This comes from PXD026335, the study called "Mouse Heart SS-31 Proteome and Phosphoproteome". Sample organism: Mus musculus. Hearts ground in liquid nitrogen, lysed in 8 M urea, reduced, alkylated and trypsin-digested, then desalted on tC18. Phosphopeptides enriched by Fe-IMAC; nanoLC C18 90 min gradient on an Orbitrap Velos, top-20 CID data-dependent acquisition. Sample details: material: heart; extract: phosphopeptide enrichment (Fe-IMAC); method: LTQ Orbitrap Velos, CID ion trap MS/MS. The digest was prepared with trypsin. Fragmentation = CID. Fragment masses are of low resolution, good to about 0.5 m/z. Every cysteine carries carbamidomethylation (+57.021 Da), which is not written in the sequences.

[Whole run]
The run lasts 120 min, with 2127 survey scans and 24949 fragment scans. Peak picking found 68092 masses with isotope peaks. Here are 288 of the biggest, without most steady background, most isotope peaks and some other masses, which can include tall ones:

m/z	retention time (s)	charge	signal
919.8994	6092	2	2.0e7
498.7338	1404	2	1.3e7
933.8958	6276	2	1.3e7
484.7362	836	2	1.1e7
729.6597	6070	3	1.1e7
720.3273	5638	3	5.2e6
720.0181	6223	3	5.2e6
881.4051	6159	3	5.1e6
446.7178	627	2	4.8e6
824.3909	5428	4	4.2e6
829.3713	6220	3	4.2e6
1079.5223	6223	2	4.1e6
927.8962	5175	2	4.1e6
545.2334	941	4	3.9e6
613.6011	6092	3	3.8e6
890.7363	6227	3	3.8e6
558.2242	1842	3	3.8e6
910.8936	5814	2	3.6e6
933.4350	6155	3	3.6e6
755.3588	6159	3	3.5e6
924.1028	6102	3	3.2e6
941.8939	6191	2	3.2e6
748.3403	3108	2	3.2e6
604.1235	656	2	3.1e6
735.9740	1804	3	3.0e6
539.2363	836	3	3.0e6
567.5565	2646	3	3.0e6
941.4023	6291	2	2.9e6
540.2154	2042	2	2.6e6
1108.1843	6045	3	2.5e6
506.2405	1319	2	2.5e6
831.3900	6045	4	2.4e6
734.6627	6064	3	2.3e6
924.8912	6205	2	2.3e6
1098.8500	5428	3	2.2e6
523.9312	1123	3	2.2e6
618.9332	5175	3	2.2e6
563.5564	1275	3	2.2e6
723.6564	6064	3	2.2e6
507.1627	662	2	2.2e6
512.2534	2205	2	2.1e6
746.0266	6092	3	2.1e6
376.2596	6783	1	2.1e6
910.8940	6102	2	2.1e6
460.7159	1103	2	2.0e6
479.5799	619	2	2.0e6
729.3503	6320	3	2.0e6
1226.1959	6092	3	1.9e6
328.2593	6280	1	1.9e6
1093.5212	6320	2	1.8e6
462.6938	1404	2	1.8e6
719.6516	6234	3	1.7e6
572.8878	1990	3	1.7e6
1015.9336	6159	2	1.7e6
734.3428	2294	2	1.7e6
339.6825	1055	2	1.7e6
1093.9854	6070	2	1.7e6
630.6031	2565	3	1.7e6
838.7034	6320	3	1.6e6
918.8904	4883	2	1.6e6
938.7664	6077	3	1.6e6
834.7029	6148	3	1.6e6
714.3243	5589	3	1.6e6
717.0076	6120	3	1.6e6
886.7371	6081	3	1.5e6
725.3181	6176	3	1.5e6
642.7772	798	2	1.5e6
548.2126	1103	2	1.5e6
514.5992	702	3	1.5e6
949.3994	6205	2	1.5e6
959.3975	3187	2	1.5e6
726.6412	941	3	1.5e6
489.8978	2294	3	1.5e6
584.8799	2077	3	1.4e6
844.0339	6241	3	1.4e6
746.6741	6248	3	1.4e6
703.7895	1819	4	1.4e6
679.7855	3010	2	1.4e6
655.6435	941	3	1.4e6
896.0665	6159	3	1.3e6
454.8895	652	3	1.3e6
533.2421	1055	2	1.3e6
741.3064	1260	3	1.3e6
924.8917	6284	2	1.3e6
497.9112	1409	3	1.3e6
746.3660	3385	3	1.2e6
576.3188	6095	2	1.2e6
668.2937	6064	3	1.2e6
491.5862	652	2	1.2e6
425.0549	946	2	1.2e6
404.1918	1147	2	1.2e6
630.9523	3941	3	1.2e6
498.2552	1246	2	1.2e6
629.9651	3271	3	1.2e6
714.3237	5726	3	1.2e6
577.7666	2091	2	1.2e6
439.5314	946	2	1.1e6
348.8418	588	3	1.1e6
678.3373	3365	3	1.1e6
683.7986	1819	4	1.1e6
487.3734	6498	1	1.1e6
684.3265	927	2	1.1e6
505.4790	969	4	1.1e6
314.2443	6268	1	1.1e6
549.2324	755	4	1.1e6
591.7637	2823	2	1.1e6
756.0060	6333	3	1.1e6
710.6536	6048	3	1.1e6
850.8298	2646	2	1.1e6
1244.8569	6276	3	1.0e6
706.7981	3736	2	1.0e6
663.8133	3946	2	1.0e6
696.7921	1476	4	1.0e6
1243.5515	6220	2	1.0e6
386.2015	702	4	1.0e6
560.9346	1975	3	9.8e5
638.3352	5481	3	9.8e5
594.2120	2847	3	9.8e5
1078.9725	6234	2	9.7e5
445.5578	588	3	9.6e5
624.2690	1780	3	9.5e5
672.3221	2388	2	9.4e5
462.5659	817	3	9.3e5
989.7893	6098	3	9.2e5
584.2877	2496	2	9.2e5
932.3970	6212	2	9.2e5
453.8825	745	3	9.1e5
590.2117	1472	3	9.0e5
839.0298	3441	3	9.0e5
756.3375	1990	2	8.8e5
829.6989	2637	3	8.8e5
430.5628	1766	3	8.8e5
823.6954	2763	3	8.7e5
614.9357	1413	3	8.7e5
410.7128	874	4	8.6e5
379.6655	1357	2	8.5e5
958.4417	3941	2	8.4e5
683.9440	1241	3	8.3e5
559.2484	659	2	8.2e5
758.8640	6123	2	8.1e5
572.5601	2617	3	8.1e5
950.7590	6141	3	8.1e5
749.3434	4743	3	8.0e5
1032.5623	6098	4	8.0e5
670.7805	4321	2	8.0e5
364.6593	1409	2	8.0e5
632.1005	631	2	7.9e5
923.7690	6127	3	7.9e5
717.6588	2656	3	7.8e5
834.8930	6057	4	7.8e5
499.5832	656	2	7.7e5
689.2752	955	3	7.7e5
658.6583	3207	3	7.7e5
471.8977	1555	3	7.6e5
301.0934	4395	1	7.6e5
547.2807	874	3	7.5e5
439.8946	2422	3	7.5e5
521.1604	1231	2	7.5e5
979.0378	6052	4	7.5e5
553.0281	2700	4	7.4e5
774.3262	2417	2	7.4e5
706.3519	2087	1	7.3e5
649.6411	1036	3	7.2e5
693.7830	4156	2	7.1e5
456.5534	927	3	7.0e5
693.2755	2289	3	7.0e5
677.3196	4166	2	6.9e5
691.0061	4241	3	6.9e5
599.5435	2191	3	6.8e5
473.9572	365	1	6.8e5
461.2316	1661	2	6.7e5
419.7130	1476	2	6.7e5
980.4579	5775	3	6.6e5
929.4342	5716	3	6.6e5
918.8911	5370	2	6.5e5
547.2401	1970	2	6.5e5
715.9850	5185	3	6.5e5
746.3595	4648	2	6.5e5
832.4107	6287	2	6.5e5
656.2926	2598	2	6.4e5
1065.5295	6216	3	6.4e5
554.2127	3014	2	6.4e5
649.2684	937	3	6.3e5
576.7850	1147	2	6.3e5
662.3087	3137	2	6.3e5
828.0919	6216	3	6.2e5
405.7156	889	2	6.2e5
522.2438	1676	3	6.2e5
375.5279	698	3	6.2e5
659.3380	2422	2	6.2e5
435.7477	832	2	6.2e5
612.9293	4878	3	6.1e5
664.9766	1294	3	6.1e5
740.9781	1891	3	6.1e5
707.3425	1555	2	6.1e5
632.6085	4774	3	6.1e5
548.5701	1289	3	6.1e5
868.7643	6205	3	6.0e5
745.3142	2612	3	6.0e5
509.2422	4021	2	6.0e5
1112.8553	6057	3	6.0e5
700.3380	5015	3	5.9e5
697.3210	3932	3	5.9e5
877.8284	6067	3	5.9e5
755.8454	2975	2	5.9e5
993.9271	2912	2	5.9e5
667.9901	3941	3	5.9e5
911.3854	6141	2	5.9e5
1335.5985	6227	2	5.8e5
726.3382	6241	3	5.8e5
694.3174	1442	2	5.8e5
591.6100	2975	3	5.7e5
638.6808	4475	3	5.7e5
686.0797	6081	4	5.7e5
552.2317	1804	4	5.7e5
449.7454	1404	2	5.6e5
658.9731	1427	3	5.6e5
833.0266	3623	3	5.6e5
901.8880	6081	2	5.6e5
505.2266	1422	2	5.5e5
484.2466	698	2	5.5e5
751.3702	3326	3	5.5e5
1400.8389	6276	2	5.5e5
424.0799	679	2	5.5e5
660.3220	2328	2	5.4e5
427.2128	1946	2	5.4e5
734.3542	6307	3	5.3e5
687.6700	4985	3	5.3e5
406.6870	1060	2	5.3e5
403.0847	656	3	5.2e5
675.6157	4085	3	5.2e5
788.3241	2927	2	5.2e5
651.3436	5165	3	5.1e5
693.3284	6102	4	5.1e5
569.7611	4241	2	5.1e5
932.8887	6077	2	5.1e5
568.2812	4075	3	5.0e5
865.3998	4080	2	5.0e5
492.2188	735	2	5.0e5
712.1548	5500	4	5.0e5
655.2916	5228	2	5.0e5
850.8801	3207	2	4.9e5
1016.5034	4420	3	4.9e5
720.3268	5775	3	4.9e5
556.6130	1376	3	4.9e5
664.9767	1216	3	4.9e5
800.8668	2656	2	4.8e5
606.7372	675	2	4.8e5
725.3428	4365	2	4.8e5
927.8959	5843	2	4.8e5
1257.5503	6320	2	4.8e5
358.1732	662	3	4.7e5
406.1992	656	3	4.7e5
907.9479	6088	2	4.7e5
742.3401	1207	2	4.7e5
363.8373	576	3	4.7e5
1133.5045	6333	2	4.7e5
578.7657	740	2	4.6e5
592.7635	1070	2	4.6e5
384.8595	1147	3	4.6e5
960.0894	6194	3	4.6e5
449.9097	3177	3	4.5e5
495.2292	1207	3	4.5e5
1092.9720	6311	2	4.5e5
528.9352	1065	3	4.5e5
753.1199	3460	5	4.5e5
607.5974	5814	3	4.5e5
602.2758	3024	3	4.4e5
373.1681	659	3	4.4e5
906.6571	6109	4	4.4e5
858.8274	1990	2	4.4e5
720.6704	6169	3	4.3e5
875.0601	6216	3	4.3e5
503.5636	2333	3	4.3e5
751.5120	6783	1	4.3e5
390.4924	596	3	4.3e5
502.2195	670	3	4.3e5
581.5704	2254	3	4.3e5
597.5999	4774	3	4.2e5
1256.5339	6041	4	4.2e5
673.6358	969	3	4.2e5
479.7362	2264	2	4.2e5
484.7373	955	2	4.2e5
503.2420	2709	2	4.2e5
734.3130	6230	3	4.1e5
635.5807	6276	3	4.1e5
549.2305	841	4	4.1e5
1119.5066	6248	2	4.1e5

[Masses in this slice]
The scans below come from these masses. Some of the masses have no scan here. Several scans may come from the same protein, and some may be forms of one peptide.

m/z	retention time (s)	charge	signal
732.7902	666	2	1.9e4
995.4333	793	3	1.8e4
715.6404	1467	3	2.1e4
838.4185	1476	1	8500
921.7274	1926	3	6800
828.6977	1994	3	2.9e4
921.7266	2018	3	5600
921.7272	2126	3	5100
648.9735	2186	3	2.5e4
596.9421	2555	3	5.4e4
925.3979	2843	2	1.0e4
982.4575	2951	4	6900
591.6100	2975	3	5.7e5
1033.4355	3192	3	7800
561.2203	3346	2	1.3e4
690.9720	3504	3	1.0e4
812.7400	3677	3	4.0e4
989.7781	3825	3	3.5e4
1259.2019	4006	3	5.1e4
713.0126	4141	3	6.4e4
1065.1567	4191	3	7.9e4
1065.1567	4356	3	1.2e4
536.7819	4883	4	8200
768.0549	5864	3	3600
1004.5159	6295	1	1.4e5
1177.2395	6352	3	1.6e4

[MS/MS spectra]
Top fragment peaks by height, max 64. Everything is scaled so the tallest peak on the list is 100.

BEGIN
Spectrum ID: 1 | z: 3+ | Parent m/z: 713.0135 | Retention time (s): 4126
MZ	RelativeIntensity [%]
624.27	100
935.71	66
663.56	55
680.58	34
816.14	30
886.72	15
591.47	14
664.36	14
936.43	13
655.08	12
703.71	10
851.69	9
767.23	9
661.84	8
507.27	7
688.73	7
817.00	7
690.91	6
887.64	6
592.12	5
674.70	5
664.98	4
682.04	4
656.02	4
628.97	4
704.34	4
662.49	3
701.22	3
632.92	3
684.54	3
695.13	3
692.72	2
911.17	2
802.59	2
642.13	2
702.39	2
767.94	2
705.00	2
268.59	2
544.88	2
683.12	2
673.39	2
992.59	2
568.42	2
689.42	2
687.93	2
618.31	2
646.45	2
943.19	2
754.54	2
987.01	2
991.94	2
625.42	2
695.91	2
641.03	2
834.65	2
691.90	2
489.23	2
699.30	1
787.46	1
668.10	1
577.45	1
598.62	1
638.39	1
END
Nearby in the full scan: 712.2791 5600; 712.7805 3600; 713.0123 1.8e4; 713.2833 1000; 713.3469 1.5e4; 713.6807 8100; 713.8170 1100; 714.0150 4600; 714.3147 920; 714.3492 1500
Explained peaks:
- y16^3, 624.27
- y16^2, 935.71
- prec-H3PO4^3, 680.58
- y13^2, 816.14
- y16-H3PO4^2 or y15^2, 886.72
- y16-H3PO4^3 or y15^3, 591.47
- y14^2, 851.69
- y12^2 or y13-H3PO4^2, 767.23
- b6, 507.27
- b8, 701.22
- y9^2, 632.92
Sequence: GPLPAAPPTAPERQPS(+79.97)WER
Assignment confidence: more likely than not, 80%
Next best: GPLPAAPPT(+79.97)APERQPSWER (less likely, 20%)
Too few site-determining ions to place the modification firmly.

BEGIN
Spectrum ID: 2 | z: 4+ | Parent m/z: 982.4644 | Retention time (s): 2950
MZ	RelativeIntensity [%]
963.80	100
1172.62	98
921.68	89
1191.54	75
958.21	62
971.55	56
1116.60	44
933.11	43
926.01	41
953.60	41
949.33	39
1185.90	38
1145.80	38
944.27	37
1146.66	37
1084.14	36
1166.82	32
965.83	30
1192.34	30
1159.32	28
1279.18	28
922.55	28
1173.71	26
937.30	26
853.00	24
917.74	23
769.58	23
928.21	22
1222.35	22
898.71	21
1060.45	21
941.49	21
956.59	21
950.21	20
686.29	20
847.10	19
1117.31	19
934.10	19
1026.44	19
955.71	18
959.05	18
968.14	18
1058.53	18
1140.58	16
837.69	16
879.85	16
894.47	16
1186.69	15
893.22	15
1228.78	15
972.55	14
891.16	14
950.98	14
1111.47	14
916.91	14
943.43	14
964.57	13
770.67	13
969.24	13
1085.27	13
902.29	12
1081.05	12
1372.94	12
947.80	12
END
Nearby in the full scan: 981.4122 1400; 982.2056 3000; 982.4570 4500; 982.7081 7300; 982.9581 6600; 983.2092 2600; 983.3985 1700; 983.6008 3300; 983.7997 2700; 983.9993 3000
Explained peaks:
- b24-H3PO4^2 or y34^3, 1172.62
- y35^3, 1191.54
- prec-H3PO4^4, 958.21
- y9, 971.55
- b19-H3PO4^2, 926.01
- y22^2, 1185.90
- y31^3, 1084.14
- y10, 1058.53
- y9 iso1, 972.55
Sequence: LLQGPAPSSPSKAPHSPES(+79.97)PGHSDNPQSSPDSLEASPR picked at isotope +1
Assignment confidence: less likely, 25%
Next best: LLQGPAPSS(+79.97)PSKAPHSPESPGHSDNPQSSPDSLEASPR picked at isotope +1 (less likely, 15%); LLQGPAPSSPSKAPHS(+79.97)PESPGHSDNPQSSPDSLEASPR picked at isotope +1 (less likely, 10%)
Too few site-determining ions to place the modification firmly.

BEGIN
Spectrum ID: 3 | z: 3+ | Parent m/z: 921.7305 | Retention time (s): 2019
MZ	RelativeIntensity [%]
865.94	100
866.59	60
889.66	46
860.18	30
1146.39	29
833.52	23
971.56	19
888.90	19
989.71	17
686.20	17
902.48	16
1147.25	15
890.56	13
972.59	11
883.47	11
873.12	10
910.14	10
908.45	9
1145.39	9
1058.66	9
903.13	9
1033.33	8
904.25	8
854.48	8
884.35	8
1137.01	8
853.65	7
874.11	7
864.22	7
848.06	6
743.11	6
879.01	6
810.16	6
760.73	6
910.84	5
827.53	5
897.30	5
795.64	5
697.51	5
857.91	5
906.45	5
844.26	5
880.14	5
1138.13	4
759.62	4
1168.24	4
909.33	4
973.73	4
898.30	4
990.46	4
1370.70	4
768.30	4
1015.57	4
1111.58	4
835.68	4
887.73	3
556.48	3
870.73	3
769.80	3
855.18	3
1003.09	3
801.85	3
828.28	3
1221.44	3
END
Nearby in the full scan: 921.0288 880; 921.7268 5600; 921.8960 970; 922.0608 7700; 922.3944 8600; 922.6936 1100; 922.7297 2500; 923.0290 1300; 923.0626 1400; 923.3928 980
Explained peaks:
- y24^3, 865.94
- y22^2 or b11-H2O, 1146.39
- y9, 971.56
- y19^2, 989.71
- y13^2, 686.20
- y9 iso1, 972.59
- b8, 883.47
- y11, 1145.39
- y10, 1058.66
- y20^2, 1033.33
- b8 iso1, 884.35
- b16^2, 853.65
- b17-H3PO4^2, 848.06
- y14^2, 743.11
- y7, 759.62
- y13, 1370.70
- b19^2, 1003.09
Sequence: APHS(+79.97)PESPGHSDNPQSSPDSLEASPR
Assignment confidence: more likely than not, 80%
Next best: APHSPES(+79.97)PGHSDNPQSSPDSLEASPR (less likely, 10%)
Too few site-determining ions to place the modification firmly.

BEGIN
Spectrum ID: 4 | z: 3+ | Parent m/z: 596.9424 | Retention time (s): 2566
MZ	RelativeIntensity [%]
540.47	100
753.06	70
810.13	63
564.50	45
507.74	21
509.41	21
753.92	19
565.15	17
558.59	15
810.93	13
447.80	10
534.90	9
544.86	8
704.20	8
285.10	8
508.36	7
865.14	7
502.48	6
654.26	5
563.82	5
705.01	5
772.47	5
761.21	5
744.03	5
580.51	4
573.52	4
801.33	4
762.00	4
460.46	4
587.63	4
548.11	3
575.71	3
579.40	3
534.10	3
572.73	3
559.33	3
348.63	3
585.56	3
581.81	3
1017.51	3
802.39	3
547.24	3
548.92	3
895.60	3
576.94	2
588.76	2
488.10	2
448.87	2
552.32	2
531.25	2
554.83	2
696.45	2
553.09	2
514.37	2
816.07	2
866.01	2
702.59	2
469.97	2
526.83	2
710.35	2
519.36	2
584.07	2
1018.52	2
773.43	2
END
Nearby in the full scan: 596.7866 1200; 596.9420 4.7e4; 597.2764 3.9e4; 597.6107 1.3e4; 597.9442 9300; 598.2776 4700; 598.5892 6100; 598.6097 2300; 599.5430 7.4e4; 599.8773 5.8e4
Explained peaks:
- y15^3, 540.47
- y14^2, 753.06
- y15^2, 810.13
- prec-H3PO4^3, 564.50
- y15-H3PO4^3, 507.74
- y9^2, 509.41
- y10^2, 544.86
- b3, 285.10
- b8, 772.47
- y11^2, 580.51
- y9, 1017.51
- y11-H3PO4^2, 531.25
- y6, 696.45
- y9 iso1, 1018.52
- b8 iso1, 773.43
Sequence: AVNPTM(+15.99)AAPGS(+79.97)PSLSHR
Assignment confidence: almost certain, 98%

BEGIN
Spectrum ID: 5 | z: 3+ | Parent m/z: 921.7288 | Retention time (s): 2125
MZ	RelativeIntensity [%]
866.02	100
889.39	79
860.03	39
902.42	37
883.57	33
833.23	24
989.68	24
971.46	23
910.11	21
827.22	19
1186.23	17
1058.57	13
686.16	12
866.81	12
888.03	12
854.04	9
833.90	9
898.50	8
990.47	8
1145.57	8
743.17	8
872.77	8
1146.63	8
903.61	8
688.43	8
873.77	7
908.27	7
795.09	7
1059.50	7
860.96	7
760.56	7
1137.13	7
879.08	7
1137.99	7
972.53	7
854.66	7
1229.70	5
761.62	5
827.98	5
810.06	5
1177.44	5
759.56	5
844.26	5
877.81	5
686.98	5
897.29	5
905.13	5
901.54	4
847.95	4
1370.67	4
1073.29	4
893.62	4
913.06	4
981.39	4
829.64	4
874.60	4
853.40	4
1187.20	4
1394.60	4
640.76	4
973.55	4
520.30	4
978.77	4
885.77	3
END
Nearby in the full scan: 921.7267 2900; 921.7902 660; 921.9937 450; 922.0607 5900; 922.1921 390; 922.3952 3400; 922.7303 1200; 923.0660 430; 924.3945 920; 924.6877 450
Explained peaks:
- y24^3, 866.02
- prec-H3PO4^3, 889.39
- b8, 883.57
- y24-H3PO4^3, 833.23
- y19^2, 989.68
- y9, 971.46
- y22^2, 1186.23
- y10, 1058.57
- y13^2, 686.16
- b17-H2O^2, 888.03
- y25^3, 898.50
- y11, 1145.57
- y14^2, 743.17
- y22-H3PO4^2, 1137.13
- y9 iso1, 972.53
- y23^2, 1229.70
- b15^2, 810.06
- y7, 759.56
- b17-H3PO4^2, 847.95
- y13, 1370.67
- b16^2, 853.40
Sequence: APHSPES(+79.97)PGHSDNPQSSPDSLEASPR
Assignment confidence: more likely than not, 80%
Next best: APHS(+79.97)PESPGHSDNPQSSPDSLEASPR (less likely, 15%)
Too few site-determining ions to place the modification firmly.

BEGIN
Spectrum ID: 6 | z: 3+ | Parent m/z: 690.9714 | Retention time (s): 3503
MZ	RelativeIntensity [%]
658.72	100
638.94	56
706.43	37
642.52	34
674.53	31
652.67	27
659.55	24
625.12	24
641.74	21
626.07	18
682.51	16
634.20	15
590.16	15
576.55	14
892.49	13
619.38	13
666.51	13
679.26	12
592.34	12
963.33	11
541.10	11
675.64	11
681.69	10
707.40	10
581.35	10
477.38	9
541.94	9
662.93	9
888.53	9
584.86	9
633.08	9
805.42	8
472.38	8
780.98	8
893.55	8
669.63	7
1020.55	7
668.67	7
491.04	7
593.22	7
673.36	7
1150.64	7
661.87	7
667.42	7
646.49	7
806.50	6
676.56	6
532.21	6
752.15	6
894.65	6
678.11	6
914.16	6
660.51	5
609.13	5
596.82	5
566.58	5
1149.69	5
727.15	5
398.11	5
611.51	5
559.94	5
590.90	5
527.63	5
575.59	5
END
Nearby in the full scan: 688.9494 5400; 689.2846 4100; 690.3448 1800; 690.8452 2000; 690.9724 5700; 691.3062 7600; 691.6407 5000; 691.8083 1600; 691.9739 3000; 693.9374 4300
Explained peaks:
- prec-H3PO4^3, 658.72
- y6, 706.43
- b12-H2O^2, 674.53
- y12^2, 641.74
- b11^2 or b12-H3PO4^2, 634.20
- b10^2, 590.16
- y8, 892.49
- y5, 619.38
- y11^2, 592.34
- y9 or b17^2, 963.33
- y6 iso1, 707.40
- b10-H2O^2, 581.35
- b8-H3PO4^2, 477.38
- y16^2 or b7, 888.53
- b11-H3PO4^2, 584.86
- y7, 805.42
- y8 iso1, 893.55
- y10, 1020.55
- b13-H3PO4^2, 678.11
- b17-H3PO4^2, 914.16
- b13^2, 727.15
Sequence: S(+79.97)QRYSSVYGASVSDEDLK
Assignment confidence: about even, 40%
Next best: SQRYS(+79.97)SVYGASVSDEDLK (less likely, 30%); SQRYSS(+79.97)VYGASVSDEDLK (less likely, 25%)
Too few site-determining ions to place the modification firmly.

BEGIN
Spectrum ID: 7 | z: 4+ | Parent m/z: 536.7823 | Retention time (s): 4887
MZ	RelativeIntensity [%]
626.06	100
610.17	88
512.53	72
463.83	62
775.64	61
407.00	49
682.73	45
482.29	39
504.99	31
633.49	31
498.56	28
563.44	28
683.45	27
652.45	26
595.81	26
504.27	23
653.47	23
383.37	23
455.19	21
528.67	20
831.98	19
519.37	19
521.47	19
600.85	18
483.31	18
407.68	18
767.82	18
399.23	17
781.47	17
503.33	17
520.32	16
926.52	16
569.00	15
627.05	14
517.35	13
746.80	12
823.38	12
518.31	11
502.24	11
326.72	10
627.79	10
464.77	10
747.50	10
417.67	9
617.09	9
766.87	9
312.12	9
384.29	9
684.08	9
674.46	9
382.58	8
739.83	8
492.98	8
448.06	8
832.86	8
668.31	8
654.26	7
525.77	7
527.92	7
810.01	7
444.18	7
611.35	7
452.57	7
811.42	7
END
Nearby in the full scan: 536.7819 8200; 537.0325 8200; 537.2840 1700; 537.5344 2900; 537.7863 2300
Explained peaks:
- b11^2, 626.06
- y11^2, 610.17
- b9^2, 512.53
- b8^2, 463.83
- b14^2, 775.64
- y11^3, 407.00
- b12^2, 682.73
- y4, 482.29
- y9^2, 504.99
- y6, 652.45
- y3, 383.37
- b15^2, 831.98
- y7, 781.47
- b8, 926.52
- b10^2, 569.00
- y2, 312.12
- y12^2, 674.46
- y8^2, 448.06
- b6, 668.31
Sequence: PSRTPEEEPLNLEGLVAHR
Assignment confidence: almost certain, 99%

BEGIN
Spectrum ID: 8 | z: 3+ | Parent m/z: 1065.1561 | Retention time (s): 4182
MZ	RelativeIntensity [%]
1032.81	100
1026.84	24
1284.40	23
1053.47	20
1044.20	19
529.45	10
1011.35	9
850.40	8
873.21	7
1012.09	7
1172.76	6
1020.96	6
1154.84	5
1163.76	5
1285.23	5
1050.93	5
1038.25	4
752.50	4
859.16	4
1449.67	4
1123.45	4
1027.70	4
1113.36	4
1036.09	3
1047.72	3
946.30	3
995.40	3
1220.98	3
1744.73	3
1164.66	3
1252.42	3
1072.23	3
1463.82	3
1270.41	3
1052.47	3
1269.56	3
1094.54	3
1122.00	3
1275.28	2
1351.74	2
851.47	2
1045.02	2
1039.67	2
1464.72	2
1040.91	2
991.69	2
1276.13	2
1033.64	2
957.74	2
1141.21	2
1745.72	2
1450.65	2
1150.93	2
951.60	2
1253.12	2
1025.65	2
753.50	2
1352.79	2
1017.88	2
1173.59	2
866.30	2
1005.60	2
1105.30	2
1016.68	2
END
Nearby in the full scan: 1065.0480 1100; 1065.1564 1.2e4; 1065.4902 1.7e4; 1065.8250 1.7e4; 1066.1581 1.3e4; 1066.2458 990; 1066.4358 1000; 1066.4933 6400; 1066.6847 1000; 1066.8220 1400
Explained peaks:
- prec-H3PO4^3, 1032.81
- b22-H2O^2, 1026.84
- b28-H3PO4^2, 1284.40
- y5, 529.45
- y8, 850.40
- y8-H3PO4, 752.50
- y15, 1449.67
- y11, 1123.45
- b22^2, 1036.09
- b18, 1744.73
- b15, 1463.82
- y10, 1052.47
- y26^2, 1269.56
- b11, 1094.54
- b24^2, 1122.00
- y15-H3PO4, 1351.74
- y8 iso1, 851.47
- b15 iso1, 1464.72
- b18 iso1, 1745.72
- y15 iso1, 1450.65
- y11-H3PO4, 1025.65
- y8-H3PO4 iso1, 753.50
Sequence: (-17.03)-QVM(+15.99)GPSGPGFHGNVVSGHPASAATTPGS(+79.97)PSLGR
Assignment confidence: highly likely, 85%

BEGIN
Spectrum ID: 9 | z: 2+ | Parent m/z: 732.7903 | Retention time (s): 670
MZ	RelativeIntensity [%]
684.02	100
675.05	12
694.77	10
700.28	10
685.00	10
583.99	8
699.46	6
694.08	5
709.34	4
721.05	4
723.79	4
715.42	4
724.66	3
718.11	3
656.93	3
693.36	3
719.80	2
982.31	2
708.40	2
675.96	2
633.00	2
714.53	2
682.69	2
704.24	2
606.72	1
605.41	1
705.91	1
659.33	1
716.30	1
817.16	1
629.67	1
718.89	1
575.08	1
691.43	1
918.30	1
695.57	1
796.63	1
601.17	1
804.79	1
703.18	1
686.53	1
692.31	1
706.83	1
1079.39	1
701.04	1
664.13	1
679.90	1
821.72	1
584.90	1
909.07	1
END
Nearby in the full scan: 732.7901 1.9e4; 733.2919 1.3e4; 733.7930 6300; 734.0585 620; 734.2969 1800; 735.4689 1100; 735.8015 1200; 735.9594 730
Explained peaks:
- prec-H3PO4^2, 684.02
- y11-H3PO4^2, 583.99
- b6, 699.46
- prec-H2O^2, 723.79
- y9, 982.31
Sequence: SLS(+79.97)DSESDDSKSK
Assignment confidence: about even, 45%
Next best: SLSDSESDDS(+79.97)KSK (less likely, 15%); SLSDSESDDSKS(+79.97)K (less likely, 10%); SLSDSES(+79.97)DDSKSK (less likely, 5%)
Too few site-determining ions to place the modification firmly.

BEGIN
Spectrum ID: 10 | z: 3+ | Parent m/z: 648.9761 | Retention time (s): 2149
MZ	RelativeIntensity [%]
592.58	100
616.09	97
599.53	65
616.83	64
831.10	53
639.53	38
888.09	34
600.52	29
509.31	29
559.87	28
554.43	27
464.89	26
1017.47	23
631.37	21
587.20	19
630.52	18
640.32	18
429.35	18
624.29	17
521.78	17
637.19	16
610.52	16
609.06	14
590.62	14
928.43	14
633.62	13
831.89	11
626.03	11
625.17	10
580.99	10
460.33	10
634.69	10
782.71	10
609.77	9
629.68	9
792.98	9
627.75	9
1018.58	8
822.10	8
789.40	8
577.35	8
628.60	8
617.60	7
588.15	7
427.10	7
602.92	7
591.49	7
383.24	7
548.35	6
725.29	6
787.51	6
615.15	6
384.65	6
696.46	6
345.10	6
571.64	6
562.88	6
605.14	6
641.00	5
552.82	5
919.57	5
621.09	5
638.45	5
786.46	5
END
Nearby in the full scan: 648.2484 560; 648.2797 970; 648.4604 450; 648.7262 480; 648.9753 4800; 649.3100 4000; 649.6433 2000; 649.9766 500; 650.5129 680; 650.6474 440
Against scan 4, the neutral mass is about 156.10 Da heavier. Recurring here: that scan's y6, y9 and y9^2. Shifted by that mass: scan 4's b8 to 928.43 (b9 here).
Explained peaks:
- prec-H3PO4^3, 616.09
- y5, 599.53
- b6, 639.53
- y5 iso1, 600.52
- y9^2, 509.31
- b9^2, 464.89
- y9, 1017.47
- b8^2, 429.35
- b9, 928.43
- y9-H3PO4^2, 460.33
- y9 iso1, 1018.58
- y7-H3PO4^2, 383.24
- b15-H3PO4^2, 725.29
- y6, 696.46
- y12-H3PO4^2, 605.14
- y9-H3PO4, 919.57
- b7, 786.46
Sequence: RAVNPTM(+15.99)AAPGS(+79.97)PSLSHR
Assignment confidence: highly likely, 95%

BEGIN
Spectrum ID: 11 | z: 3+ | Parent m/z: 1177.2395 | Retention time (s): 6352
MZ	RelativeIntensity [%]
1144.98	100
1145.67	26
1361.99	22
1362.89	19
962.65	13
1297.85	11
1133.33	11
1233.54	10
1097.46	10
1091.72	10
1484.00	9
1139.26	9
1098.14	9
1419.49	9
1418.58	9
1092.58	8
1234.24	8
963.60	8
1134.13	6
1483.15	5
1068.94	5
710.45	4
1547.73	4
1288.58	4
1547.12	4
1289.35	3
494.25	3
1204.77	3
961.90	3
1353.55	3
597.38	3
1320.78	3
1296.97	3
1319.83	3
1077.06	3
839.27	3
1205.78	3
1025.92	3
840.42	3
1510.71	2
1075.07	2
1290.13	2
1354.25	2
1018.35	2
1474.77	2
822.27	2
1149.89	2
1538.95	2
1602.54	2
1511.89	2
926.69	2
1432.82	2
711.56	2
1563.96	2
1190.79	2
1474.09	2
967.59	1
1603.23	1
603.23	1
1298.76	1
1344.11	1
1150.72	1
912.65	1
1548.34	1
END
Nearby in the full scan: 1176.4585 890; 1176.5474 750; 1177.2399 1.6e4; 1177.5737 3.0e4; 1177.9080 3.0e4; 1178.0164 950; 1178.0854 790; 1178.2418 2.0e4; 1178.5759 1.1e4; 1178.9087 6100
Explained peaks:
- prec-H3PO4^3, 1144.98
- y25^2, 1361.99
- y10, 962.65
- y21^2, 1133.33
- y23^2, 1233.54
- y11, 1091.72
- y26^2, 1418.58
- y11 iso1, 1092.58
- y10 iso1, 963.60
- b7-H3PO4, 710.45
- y28^2, 1547.12
- y4, 494.25
- y12, 1204.77
- y12 iso1, 1205.78
- b14-H3PO4, 1510.71
- y19^2, 1018.35
- b14-H3PO4 iso1, 1511.89
- b7-H3PO4 iso1, 711.56
Sequence: AAS(+79.97)QQEIEQSIETLNMLMLDLEPASAAAPLHK
Assignment confidence: highly likely, 90%
Next best: AASQQEIEQS(+79.97)IETLNMLMLDLEPASAAAPLHK (less likely, 5%)
Too few site-determining ions to place the modification firmly.

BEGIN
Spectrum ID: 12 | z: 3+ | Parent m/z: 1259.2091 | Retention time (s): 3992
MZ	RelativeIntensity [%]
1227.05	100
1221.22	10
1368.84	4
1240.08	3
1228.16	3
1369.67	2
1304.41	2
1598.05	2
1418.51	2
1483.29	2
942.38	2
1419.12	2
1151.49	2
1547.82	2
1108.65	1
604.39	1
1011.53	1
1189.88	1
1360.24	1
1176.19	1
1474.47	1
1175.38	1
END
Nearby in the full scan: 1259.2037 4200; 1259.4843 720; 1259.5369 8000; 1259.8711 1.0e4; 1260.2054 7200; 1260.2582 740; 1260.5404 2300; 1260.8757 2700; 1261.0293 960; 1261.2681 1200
Explained peaks:
- y23^2, 1368.84
- y21^2, 1240.08
- y22^2, 1304.41
- b8-H3PO4, 942.38
Sequence: (+42.01)-S(+79.97)DEETEQVEEEAQEEEVQEEAPEPEEKPRPK
Assignment confidence: about even, 45%
Next best: (+42.01)-SDEET(+79.97)EQVEEEAQEEEVQEEAPEPEEKPRPK (less likely, 15%)
Too few site-determining ions to place the modification firmly.

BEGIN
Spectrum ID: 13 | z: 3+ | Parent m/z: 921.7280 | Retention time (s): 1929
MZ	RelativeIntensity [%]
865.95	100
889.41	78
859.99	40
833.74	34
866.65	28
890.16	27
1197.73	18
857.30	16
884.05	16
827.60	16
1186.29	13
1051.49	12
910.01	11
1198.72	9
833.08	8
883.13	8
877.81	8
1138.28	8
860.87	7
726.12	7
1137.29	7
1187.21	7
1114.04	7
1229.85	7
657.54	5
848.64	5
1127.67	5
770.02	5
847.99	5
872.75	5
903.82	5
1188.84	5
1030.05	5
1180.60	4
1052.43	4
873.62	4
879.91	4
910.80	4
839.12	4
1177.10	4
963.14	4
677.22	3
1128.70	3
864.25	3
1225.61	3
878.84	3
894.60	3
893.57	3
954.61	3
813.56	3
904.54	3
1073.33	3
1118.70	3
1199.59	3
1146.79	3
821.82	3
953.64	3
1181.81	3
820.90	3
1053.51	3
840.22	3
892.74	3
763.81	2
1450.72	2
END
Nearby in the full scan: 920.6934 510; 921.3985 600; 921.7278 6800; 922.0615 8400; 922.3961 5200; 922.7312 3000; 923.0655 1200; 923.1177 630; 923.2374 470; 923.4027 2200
Explained peaks:
- y24^3, 865.95
- prec-H3PO4^3, 889.41
- b24-H3PO4^2, 1197.73
- b17^2, 857.30
- y16^2, 884.05
- y22^2, 1186.29
- y9, 1051.49
- y10, 1138.28
- y23-H3PO4^2, 1180.60
- y9 iso1, 1052.43
Sequence: APHSPESPGHSDNPQSSPDSLEAS(+79.97)PR
Assignment confidence: more likely than not, 70%
Next best: APHSPESPGHSDNPQSSPDS(+79.97)LEASPR (less likely, 25%)
Too few site-determining ions to place the modification firmly.

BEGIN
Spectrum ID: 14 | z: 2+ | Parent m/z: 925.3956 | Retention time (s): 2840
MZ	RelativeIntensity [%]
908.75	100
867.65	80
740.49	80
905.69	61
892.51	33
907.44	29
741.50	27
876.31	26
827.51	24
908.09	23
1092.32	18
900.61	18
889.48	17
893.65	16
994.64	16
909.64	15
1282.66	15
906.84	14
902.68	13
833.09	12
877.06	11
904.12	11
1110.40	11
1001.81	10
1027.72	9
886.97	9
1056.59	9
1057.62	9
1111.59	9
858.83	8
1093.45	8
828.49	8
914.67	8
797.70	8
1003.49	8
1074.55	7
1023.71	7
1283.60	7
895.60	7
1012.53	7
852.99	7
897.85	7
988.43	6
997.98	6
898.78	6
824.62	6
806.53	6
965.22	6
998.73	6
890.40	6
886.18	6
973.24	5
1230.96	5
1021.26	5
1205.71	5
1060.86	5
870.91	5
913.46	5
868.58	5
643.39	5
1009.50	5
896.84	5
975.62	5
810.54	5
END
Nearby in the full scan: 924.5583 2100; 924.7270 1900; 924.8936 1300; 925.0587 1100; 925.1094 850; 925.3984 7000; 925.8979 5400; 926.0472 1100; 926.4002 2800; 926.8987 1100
Explained peaks:
- y7, 740.49
- y7 iso1, 741.50
- y8, 827.51
- b12-H2O, 1092.32
- y12, 1282.66
- y16^2, 833.09
- b12, 1110.40
- y10, 1056.59
- b12 iso1, 1111.59
- y8 iso1, 828.49
- y12 iso1, 1283.60
- b12-H3PO4, 1012.53
- y6, 643.39
- y8-NH3, 810.54
Sequence: GGAAGSS(+79.97)PEQTSPPGGAWR
Assignment confidence: about even, 60%
Next best: GGAAGS(+79.97)SPEQTSPPGGAWR (less likely, 35%)
Too few site-determining ions to place the modification firmly.

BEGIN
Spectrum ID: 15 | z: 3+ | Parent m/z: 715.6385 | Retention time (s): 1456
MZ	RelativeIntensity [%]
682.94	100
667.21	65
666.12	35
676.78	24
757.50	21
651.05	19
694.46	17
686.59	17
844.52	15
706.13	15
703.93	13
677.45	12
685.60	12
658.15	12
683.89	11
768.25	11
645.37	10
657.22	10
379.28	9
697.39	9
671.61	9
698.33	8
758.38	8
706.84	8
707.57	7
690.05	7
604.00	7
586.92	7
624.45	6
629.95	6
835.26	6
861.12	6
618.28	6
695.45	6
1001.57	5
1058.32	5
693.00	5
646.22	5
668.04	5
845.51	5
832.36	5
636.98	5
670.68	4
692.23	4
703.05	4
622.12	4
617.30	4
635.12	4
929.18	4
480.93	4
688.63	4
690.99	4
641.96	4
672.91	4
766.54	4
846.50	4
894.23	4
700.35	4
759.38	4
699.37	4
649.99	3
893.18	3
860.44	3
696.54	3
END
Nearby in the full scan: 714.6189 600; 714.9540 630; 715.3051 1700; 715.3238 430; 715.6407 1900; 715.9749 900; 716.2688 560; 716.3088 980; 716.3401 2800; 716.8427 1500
Explained peaks:
- prec-H3PO4^3, 682.94
- y7, 757.50
- b11^2, 651.05
- b12^2, 694.46
- y8 or b16-H3PO4^2, 844.52
- b12-H3PO4^2, 645.37
- y7^2, 379.28
- y12^2, 690.05
- b10^2, 586.92
- b9, 1058.32
- b9-H3PO4^2, 480.93
Sequence: RAAS(+79.97)DGQYENQSPEATSPR picked at isotope +1
Assignment confidence: less likely, 25%

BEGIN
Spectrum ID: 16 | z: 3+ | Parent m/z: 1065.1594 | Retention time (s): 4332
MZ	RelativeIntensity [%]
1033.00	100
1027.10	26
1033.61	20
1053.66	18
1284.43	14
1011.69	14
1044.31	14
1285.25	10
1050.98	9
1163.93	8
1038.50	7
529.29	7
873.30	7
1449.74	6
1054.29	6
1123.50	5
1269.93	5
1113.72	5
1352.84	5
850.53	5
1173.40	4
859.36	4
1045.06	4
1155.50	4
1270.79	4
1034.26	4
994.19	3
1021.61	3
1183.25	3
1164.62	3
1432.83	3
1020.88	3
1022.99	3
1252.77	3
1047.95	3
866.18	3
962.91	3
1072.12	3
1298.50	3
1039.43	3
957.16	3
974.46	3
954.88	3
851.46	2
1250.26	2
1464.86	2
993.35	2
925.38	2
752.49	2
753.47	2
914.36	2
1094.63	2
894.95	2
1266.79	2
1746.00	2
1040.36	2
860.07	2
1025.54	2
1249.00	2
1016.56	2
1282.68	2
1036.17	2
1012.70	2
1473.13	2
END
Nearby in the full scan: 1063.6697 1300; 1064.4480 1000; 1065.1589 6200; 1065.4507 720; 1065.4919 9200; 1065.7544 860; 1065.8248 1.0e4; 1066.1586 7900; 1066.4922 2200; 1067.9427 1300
Same precursor as scan 8, but 3 min later. Shared peaks include that scan's b11, y5, y8, y11, y15 and y26^2.
Explained peaks:
- b22-H2O^2, 1027.10
- b28-H3PO4^2, 1284.43
- y22^2, 1050.98
- y5, 529.29
- y15, 1449.74
- y11, 1123.50
- y26^2, 1269.93
- y14, 1352.84
- y8, 850.53
- y8 iso1, 851.46
- y8-H3PO4, 752.49
- b11, 1094.63
- y11-H3PO4, 1025.54
Sequence: (-17.03)-QVM(+15.99)GPSGPGFHGNVVSGHPASAATTPGS(+79.97)PSLGR
Assignment confidence: more likely than not, 80%

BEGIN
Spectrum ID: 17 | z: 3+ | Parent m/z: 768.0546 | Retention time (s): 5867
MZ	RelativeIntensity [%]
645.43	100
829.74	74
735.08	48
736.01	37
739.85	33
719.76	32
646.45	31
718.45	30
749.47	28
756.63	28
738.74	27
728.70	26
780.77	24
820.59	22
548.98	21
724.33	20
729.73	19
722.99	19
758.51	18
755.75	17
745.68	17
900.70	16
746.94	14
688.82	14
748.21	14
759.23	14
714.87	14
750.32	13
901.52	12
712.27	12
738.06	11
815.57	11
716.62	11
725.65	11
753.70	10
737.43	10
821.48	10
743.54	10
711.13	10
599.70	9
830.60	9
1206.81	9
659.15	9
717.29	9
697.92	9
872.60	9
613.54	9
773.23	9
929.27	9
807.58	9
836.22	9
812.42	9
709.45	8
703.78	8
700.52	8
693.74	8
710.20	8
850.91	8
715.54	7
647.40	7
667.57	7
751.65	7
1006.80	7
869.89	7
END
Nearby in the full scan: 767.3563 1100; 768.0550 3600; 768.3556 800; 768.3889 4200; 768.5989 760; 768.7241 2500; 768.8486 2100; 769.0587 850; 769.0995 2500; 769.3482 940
Explained peaks:
- y5, 645.43
- b16^2 or y7, 829.74
- y5 iso1, 646.45
- b16-H3PO4^2, 780.77
- y10^2, 548.98
- y6, 758.51
- y8, 900.70
- y8 iso1, 901.52
- b14^2, 737.43
- y11^2, 599.70
- b11, 1206.81
- b15^2, 773.23
- b8-H3PO4, 807.58
Sequence: SKPS(+79.97)PQLSAETPVAALPEFPR
Assignment confidence: less likely, 35%
Next best: SKPSPQLSAET(+79.97)PVAALPEFPR (less likely, 25%); SKPSPQLS(+79.97)AETPVAALPEFPR (less likely, 15%); S(+79.97)KPSPQLSAETPVAALPEFPR (less likely, 10%)
Too few site-determining ions to place the modification firmly.

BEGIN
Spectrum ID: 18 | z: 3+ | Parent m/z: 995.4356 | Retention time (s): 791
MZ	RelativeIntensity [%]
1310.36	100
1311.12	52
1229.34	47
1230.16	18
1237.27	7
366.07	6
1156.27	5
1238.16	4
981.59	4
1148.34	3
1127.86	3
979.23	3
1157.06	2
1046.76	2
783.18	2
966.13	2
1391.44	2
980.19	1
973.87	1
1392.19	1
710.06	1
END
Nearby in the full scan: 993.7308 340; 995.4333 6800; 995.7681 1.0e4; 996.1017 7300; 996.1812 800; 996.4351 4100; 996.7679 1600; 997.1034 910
Explained peaks: no assignments
Sequence: unassigned

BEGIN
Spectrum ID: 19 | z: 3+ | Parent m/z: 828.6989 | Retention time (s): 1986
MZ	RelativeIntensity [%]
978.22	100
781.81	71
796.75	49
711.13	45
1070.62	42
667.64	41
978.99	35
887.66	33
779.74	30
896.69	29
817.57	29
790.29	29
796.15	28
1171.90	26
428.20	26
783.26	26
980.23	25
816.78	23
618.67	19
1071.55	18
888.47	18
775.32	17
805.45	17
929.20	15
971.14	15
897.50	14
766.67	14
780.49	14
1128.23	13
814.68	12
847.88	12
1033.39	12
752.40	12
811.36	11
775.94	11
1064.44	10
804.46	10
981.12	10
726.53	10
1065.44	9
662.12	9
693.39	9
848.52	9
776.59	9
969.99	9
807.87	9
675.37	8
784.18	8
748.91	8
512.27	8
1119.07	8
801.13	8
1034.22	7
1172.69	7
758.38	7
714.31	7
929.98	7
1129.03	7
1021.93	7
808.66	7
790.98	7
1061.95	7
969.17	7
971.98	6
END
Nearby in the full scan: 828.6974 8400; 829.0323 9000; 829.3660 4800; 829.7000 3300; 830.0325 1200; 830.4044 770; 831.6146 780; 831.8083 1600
Explained peaks:
- y17^2, 978.22
- y21^3, 781.81
- y13^2, 711.13
- y19^2, 1070.62
- y12^2, 667.64
- y16^2, 896.69
- prec-H3PO4^3, 796.15
- y21^2, 1171.90
- y4, 428.20
- y11^2 or y12-H3PO4^2, 618.67
- b15^2 or y14^2, 775.32
- y17-H3PO4^2, 929.20
- y20^2, 1128.23
- b10, 1064.44
- b7, 693.39
- y7, 848.52
- b6-H2O, 512.27
- y20-H2O^2, 1119.07
- y19^3, 714.31
- y17-H2O^2, 969.17
Sequence: AASDGQYENQSPEATSPRS(+79.97)PGVR
Assignment confidence: more likely than not, 65%
Next best: AASDGQYENQSPEATS(+79.97)PRSPGVR (less likely, 25%)
Too few site-determining ions to place the modification firmly.

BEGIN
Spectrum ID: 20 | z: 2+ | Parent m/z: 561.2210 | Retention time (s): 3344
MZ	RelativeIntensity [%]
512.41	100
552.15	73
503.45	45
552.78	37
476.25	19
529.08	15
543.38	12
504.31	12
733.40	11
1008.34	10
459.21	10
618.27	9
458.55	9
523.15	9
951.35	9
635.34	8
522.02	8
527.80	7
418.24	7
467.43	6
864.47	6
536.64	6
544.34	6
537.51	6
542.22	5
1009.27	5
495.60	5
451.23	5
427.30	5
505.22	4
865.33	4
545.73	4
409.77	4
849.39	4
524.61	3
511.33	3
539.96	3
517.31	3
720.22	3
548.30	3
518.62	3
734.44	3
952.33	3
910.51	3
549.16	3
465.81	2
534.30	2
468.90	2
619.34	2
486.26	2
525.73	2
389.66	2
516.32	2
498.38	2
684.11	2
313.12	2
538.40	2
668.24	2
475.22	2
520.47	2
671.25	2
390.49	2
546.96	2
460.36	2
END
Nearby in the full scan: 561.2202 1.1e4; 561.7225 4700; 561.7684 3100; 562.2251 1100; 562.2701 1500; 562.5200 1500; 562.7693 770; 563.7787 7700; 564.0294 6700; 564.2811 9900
Explained peaks:
- prec-H3PO4^2, 512.41
- prec-H2O^2, 552.15
- y7^2 or a5, 476.25
- y5, 733.40
- y8, 1008.34
- y4, 618.27
- y7, 951.35
- y5-H3PO4, 635.34
- y6, 864.47
- y8 iso1, 1009.27
- y3, 451.23
- y6 iso1, 865.33
- b8-H3PO4, 849.39
- b7-H3PO4, 720.22
- y5 iso1, 734.44
- y7 iso1, 952.33
- y8-H3PO4, 910.51
- y4 iso1, 619.34
- b5-H2O, 486.26
- b6, 671.25
Sequence: LGSMDS(+79.97)FER
Assignment confidence: almost certain, 99%

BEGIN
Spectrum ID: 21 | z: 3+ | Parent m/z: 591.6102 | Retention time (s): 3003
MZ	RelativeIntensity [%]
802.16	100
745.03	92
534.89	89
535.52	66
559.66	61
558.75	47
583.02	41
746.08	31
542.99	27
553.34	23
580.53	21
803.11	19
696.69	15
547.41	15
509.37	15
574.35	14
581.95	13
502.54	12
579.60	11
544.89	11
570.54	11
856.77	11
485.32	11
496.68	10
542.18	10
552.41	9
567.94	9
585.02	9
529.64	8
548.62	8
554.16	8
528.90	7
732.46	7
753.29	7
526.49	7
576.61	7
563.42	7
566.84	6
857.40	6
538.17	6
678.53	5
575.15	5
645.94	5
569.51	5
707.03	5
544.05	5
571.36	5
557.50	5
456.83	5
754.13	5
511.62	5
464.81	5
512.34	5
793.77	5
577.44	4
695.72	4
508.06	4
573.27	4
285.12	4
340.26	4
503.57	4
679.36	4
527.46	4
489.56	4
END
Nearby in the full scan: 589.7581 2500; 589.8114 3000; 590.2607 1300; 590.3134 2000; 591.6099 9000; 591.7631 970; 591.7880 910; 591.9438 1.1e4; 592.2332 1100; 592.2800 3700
Relative to scan 4, this peptide measures about 16.00 Da lighter. The peaks in common include scan 4's b3, y9^2, y10^2 and y11^2. Shifted by that mass, divided by the ion's charge: that scan's y14^2 to 745.03, y15^2 to 802.16, y15^3 to 534.89.
Explained peaks:
- y15^2, 802.16
- y14^2, 745.03
- y15^3, 534.89
- prec-H3PO4^3, 558.75
- y11^2, 580.53
- y9^2, 509.37
- y10^2, 544.89
- y12^2, 645.94
- y4, 512.34
- b3, 285.12
Sequence: AVNPTMAAPGS(+79.97)PSLSHR
Assignment confidence: more likely than not, 65%
Next best: AVNPTMAAPGSPS(+79.97)LSHR (less likely, 20%); AVNPTMAAPGSPSLS(+79.97)HR (less likely, 10%)
Too few site-determining ions to place the modification firmly.

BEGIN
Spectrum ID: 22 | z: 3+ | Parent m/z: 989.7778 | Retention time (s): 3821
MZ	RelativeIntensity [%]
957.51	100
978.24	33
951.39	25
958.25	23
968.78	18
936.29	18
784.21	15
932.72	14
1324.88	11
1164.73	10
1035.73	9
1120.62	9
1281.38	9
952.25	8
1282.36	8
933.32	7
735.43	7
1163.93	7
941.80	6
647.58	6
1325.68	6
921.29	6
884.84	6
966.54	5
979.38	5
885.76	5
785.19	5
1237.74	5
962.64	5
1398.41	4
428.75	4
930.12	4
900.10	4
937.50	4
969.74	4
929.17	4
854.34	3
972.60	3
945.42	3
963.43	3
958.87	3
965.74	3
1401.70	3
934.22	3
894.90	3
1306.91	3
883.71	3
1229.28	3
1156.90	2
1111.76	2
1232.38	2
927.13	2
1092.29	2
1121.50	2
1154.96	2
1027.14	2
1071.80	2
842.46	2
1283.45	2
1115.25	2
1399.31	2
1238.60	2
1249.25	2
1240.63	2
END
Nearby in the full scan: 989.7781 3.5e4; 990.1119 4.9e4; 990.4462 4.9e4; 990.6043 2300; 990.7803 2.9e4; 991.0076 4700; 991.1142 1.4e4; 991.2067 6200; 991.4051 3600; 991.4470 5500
Explained peaks:
- prec-H3PO4^3, 957.51
- y18^2, 978.24
- y14^2, 784.21
- y26^3, 932.72
- y25^2, 1324.88
- y19^2, 1035.73
- y21^2, 1120.62
- y24^2, 1281.38
- y16^2, 884.84
- y23^2, 1237.74
- y26^2, 1398.41
- y7^2, 428.75
- y18-H3PO4^2, 929.17
- b14, 1401.70
- y20^2, 1092.29
Sequence: ATFSSM(+15.99)SGLDSVSDSGEGRGS(+79.97)PLREVSR
Assignment confidence: more likely than not, 80%
Next best: ATFSSM(+15.99)SGLDSVSDSGEGRGSPLREVS(+79.97)R (less likely, 10%); ATFSSM(+15.99)SGLDSVSDS(+79.97)GEGRGSPLREVSR (less likely, 5%)
Too few site-determining ions to place the modification firmly.

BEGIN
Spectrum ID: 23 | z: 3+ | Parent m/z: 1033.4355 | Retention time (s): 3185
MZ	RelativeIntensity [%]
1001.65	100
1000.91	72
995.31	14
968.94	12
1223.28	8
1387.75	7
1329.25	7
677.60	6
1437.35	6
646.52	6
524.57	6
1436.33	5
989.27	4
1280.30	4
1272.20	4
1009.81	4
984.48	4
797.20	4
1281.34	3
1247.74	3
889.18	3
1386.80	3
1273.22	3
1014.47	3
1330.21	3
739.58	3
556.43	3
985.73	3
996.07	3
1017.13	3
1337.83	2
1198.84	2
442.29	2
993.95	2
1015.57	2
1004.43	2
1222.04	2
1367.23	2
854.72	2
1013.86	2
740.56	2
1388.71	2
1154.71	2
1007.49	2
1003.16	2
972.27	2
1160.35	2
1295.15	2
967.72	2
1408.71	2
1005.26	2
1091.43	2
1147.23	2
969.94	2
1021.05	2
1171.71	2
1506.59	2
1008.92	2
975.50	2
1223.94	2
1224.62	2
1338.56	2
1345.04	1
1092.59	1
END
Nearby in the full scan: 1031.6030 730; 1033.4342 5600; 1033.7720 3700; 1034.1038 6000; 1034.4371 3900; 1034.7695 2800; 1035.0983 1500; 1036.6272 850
Explained peaks: no assignments
Sequence: not identified

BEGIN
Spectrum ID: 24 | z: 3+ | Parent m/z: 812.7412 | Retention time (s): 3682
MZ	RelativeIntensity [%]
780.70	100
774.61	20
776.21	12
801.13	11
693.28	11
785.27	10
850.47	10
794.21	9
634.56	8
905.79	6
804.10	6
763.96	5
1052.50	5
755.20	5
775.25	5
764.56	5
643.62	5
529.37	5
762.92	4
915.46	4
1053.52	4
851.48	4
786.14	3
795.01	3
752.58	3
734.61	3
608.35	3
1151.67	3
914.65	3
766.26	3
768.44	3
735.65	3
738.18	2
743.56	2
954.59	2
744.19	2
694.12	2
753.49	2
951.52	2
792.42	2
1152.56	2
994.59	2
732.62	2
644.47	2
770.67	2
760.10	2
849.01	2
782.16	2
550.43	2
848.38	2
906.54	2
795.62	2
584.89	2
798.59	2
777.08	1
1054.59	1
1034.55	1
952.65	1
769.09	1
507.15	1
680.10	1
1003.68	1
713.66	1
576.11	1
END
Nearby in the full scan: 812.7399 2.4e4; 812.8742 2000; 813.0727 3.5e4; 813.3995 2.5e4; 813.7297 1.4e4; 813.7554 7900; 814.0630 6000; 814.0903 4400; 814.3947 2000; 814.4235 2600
Explained peaks:
- b14^2, 693.28
- b16-H2O^2, 785.27
- y8, 850.47
- b16^2, 794.21
- b19-H3PO4^2, 905.79
- y10, 1052.50
- y5, 529.37
- y8 iso1, 851.48
- y8-H3PO4, 752.58
- b6, 608.35
- y11, 1151.67
- b15^2, 743.56
- y9, 951.52
- y11 iso1, 1152.56
- y9 iso1, 952.65
Sequence: VGSHQVPGLHSSVVTTPGS(+79.97)PSLGR
Assignment confidence: highly likely, 85%
Next best: VGSHQVPGLHSSVVTTPGSPS(+79.97)LGR (less likely, 5%)
Too few site-determining ions to place the modification firmly.

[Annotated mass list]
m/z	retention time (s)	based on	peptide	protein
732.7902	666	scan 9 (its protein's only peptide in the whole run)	SLS(+79.97)DSESDDSKSK (only a guess)	Cbx3, if the peptide is right (rests on one peptide)
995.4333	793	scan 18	unknown	-
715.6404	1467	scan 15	RAAS(+79.97)DGQYENQSPEATSPR picked at isotope +1 (only a guess)	Tns1, if the peptide is right
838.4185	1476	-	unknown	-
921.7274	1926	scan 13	APHSPESPGHSDNPQSSPDSLEAS(+79.97)PR (site uncertain)	Perm1
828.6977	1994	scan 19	AASDGQYENQSPEATSPRS(+79.97)PGVR (site uncertain)	Tns1
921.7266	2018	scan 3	APHS(+79.97)PESPGHSDNPQSSPDSLEASPR (site uncertain)	Perm1
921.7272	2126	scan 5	APHSPES(+79.97)PGHSDNPQSSPDSLEASPR (site uncertain)	Perm1
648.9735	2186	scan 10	RAVNPTM(+15.99)AAPGS(+79.97)PSLSHR	Tns1
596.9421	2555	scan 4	AVNPTM(+15.99)AAPGS(+79.97)PSLSHR	Tns1
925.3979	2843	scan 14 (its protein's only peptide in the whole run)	GGAAGSS(+79.97)PEQTSPPGGAWR (site uncertain)	Mapkapk2 (rests on one peptide)
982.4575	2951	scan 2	LLQGPAPSSPSKAPHSPES(+79.97)PGHSDNPQSSPDSLEASPR picked at isotope +1 (only a guess)	Perm1, if the peptide is right
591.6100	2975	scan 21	AVNPTMAAPGS(+79.97)PSLSHR (site uncertain)	Tns1
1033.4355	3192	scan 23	unknown	-
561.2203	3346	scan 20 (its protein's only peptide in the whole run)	LGSMDS(+79.97)FER	Tbc1d4 (rests on one peptide)
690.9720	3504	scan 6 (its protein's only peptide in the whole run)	S(+79.97)QRYSSVYGASVSDEDLK (site uncertain)	Chchd3 (rests on one peptide)
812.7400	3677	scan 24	VGSHQVPGLHSSVVTTPGS(+79.97)PSLGR (site uncertain)	Tns1
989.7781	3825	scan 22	ATFSSM(+15.99)SGLDSVSDSGEGRGS(+79.97)PLREVSR (site uncertain)	Lmo7
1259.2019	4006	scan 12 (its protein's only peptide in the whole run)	(+42.01)-S(+79.97)DEETEQVEEEAQEEEVQEEAPEPEEKPRPK (only a guess)	Tnnt3, if the peptide is right (rests on one peptide)
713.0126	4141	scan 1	GPLPAAPPTAPERQPS(+79.97)WER (site uncertain)	Rtn4
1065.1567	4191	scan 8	(-17.03)-QVM(+15.99)GPSGPGFHGNVVSGHPASAATTPGS(+79.97)PSLGR	Tns1
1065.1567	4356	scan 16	(-17.03)-QVM(+15.99)GPSGPGFHGNVVSGHPASAATTPGS(+79.97)PSLGR (uncertain)	Tns1, if the peptide is right
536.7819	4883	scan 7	PSRTPEEEPLNLEGLVAHR	Tns1
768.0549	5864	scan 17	SKPS(+79.97)PQLSAETPVAALPEFPR (site uncertain)	Tns1
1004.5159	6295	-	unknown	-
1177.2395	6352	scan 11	AAS(+79.97)QQEIEQSIETLNMLMLDLEPASAAAPLHK (site uncertain)	Tns1

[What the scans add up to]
- Scans 4, 7, 8, 10, 11, 17, 19, 21 and 24: 8 peptides of Tensin-1 (Tns1, E9Q0S6). These scans cover residues 844-896, 1012-1030, 1052-1074, 1352-1402 and 1405-1428 of its 1888 residues. Scans 15 and 16 may belong here too.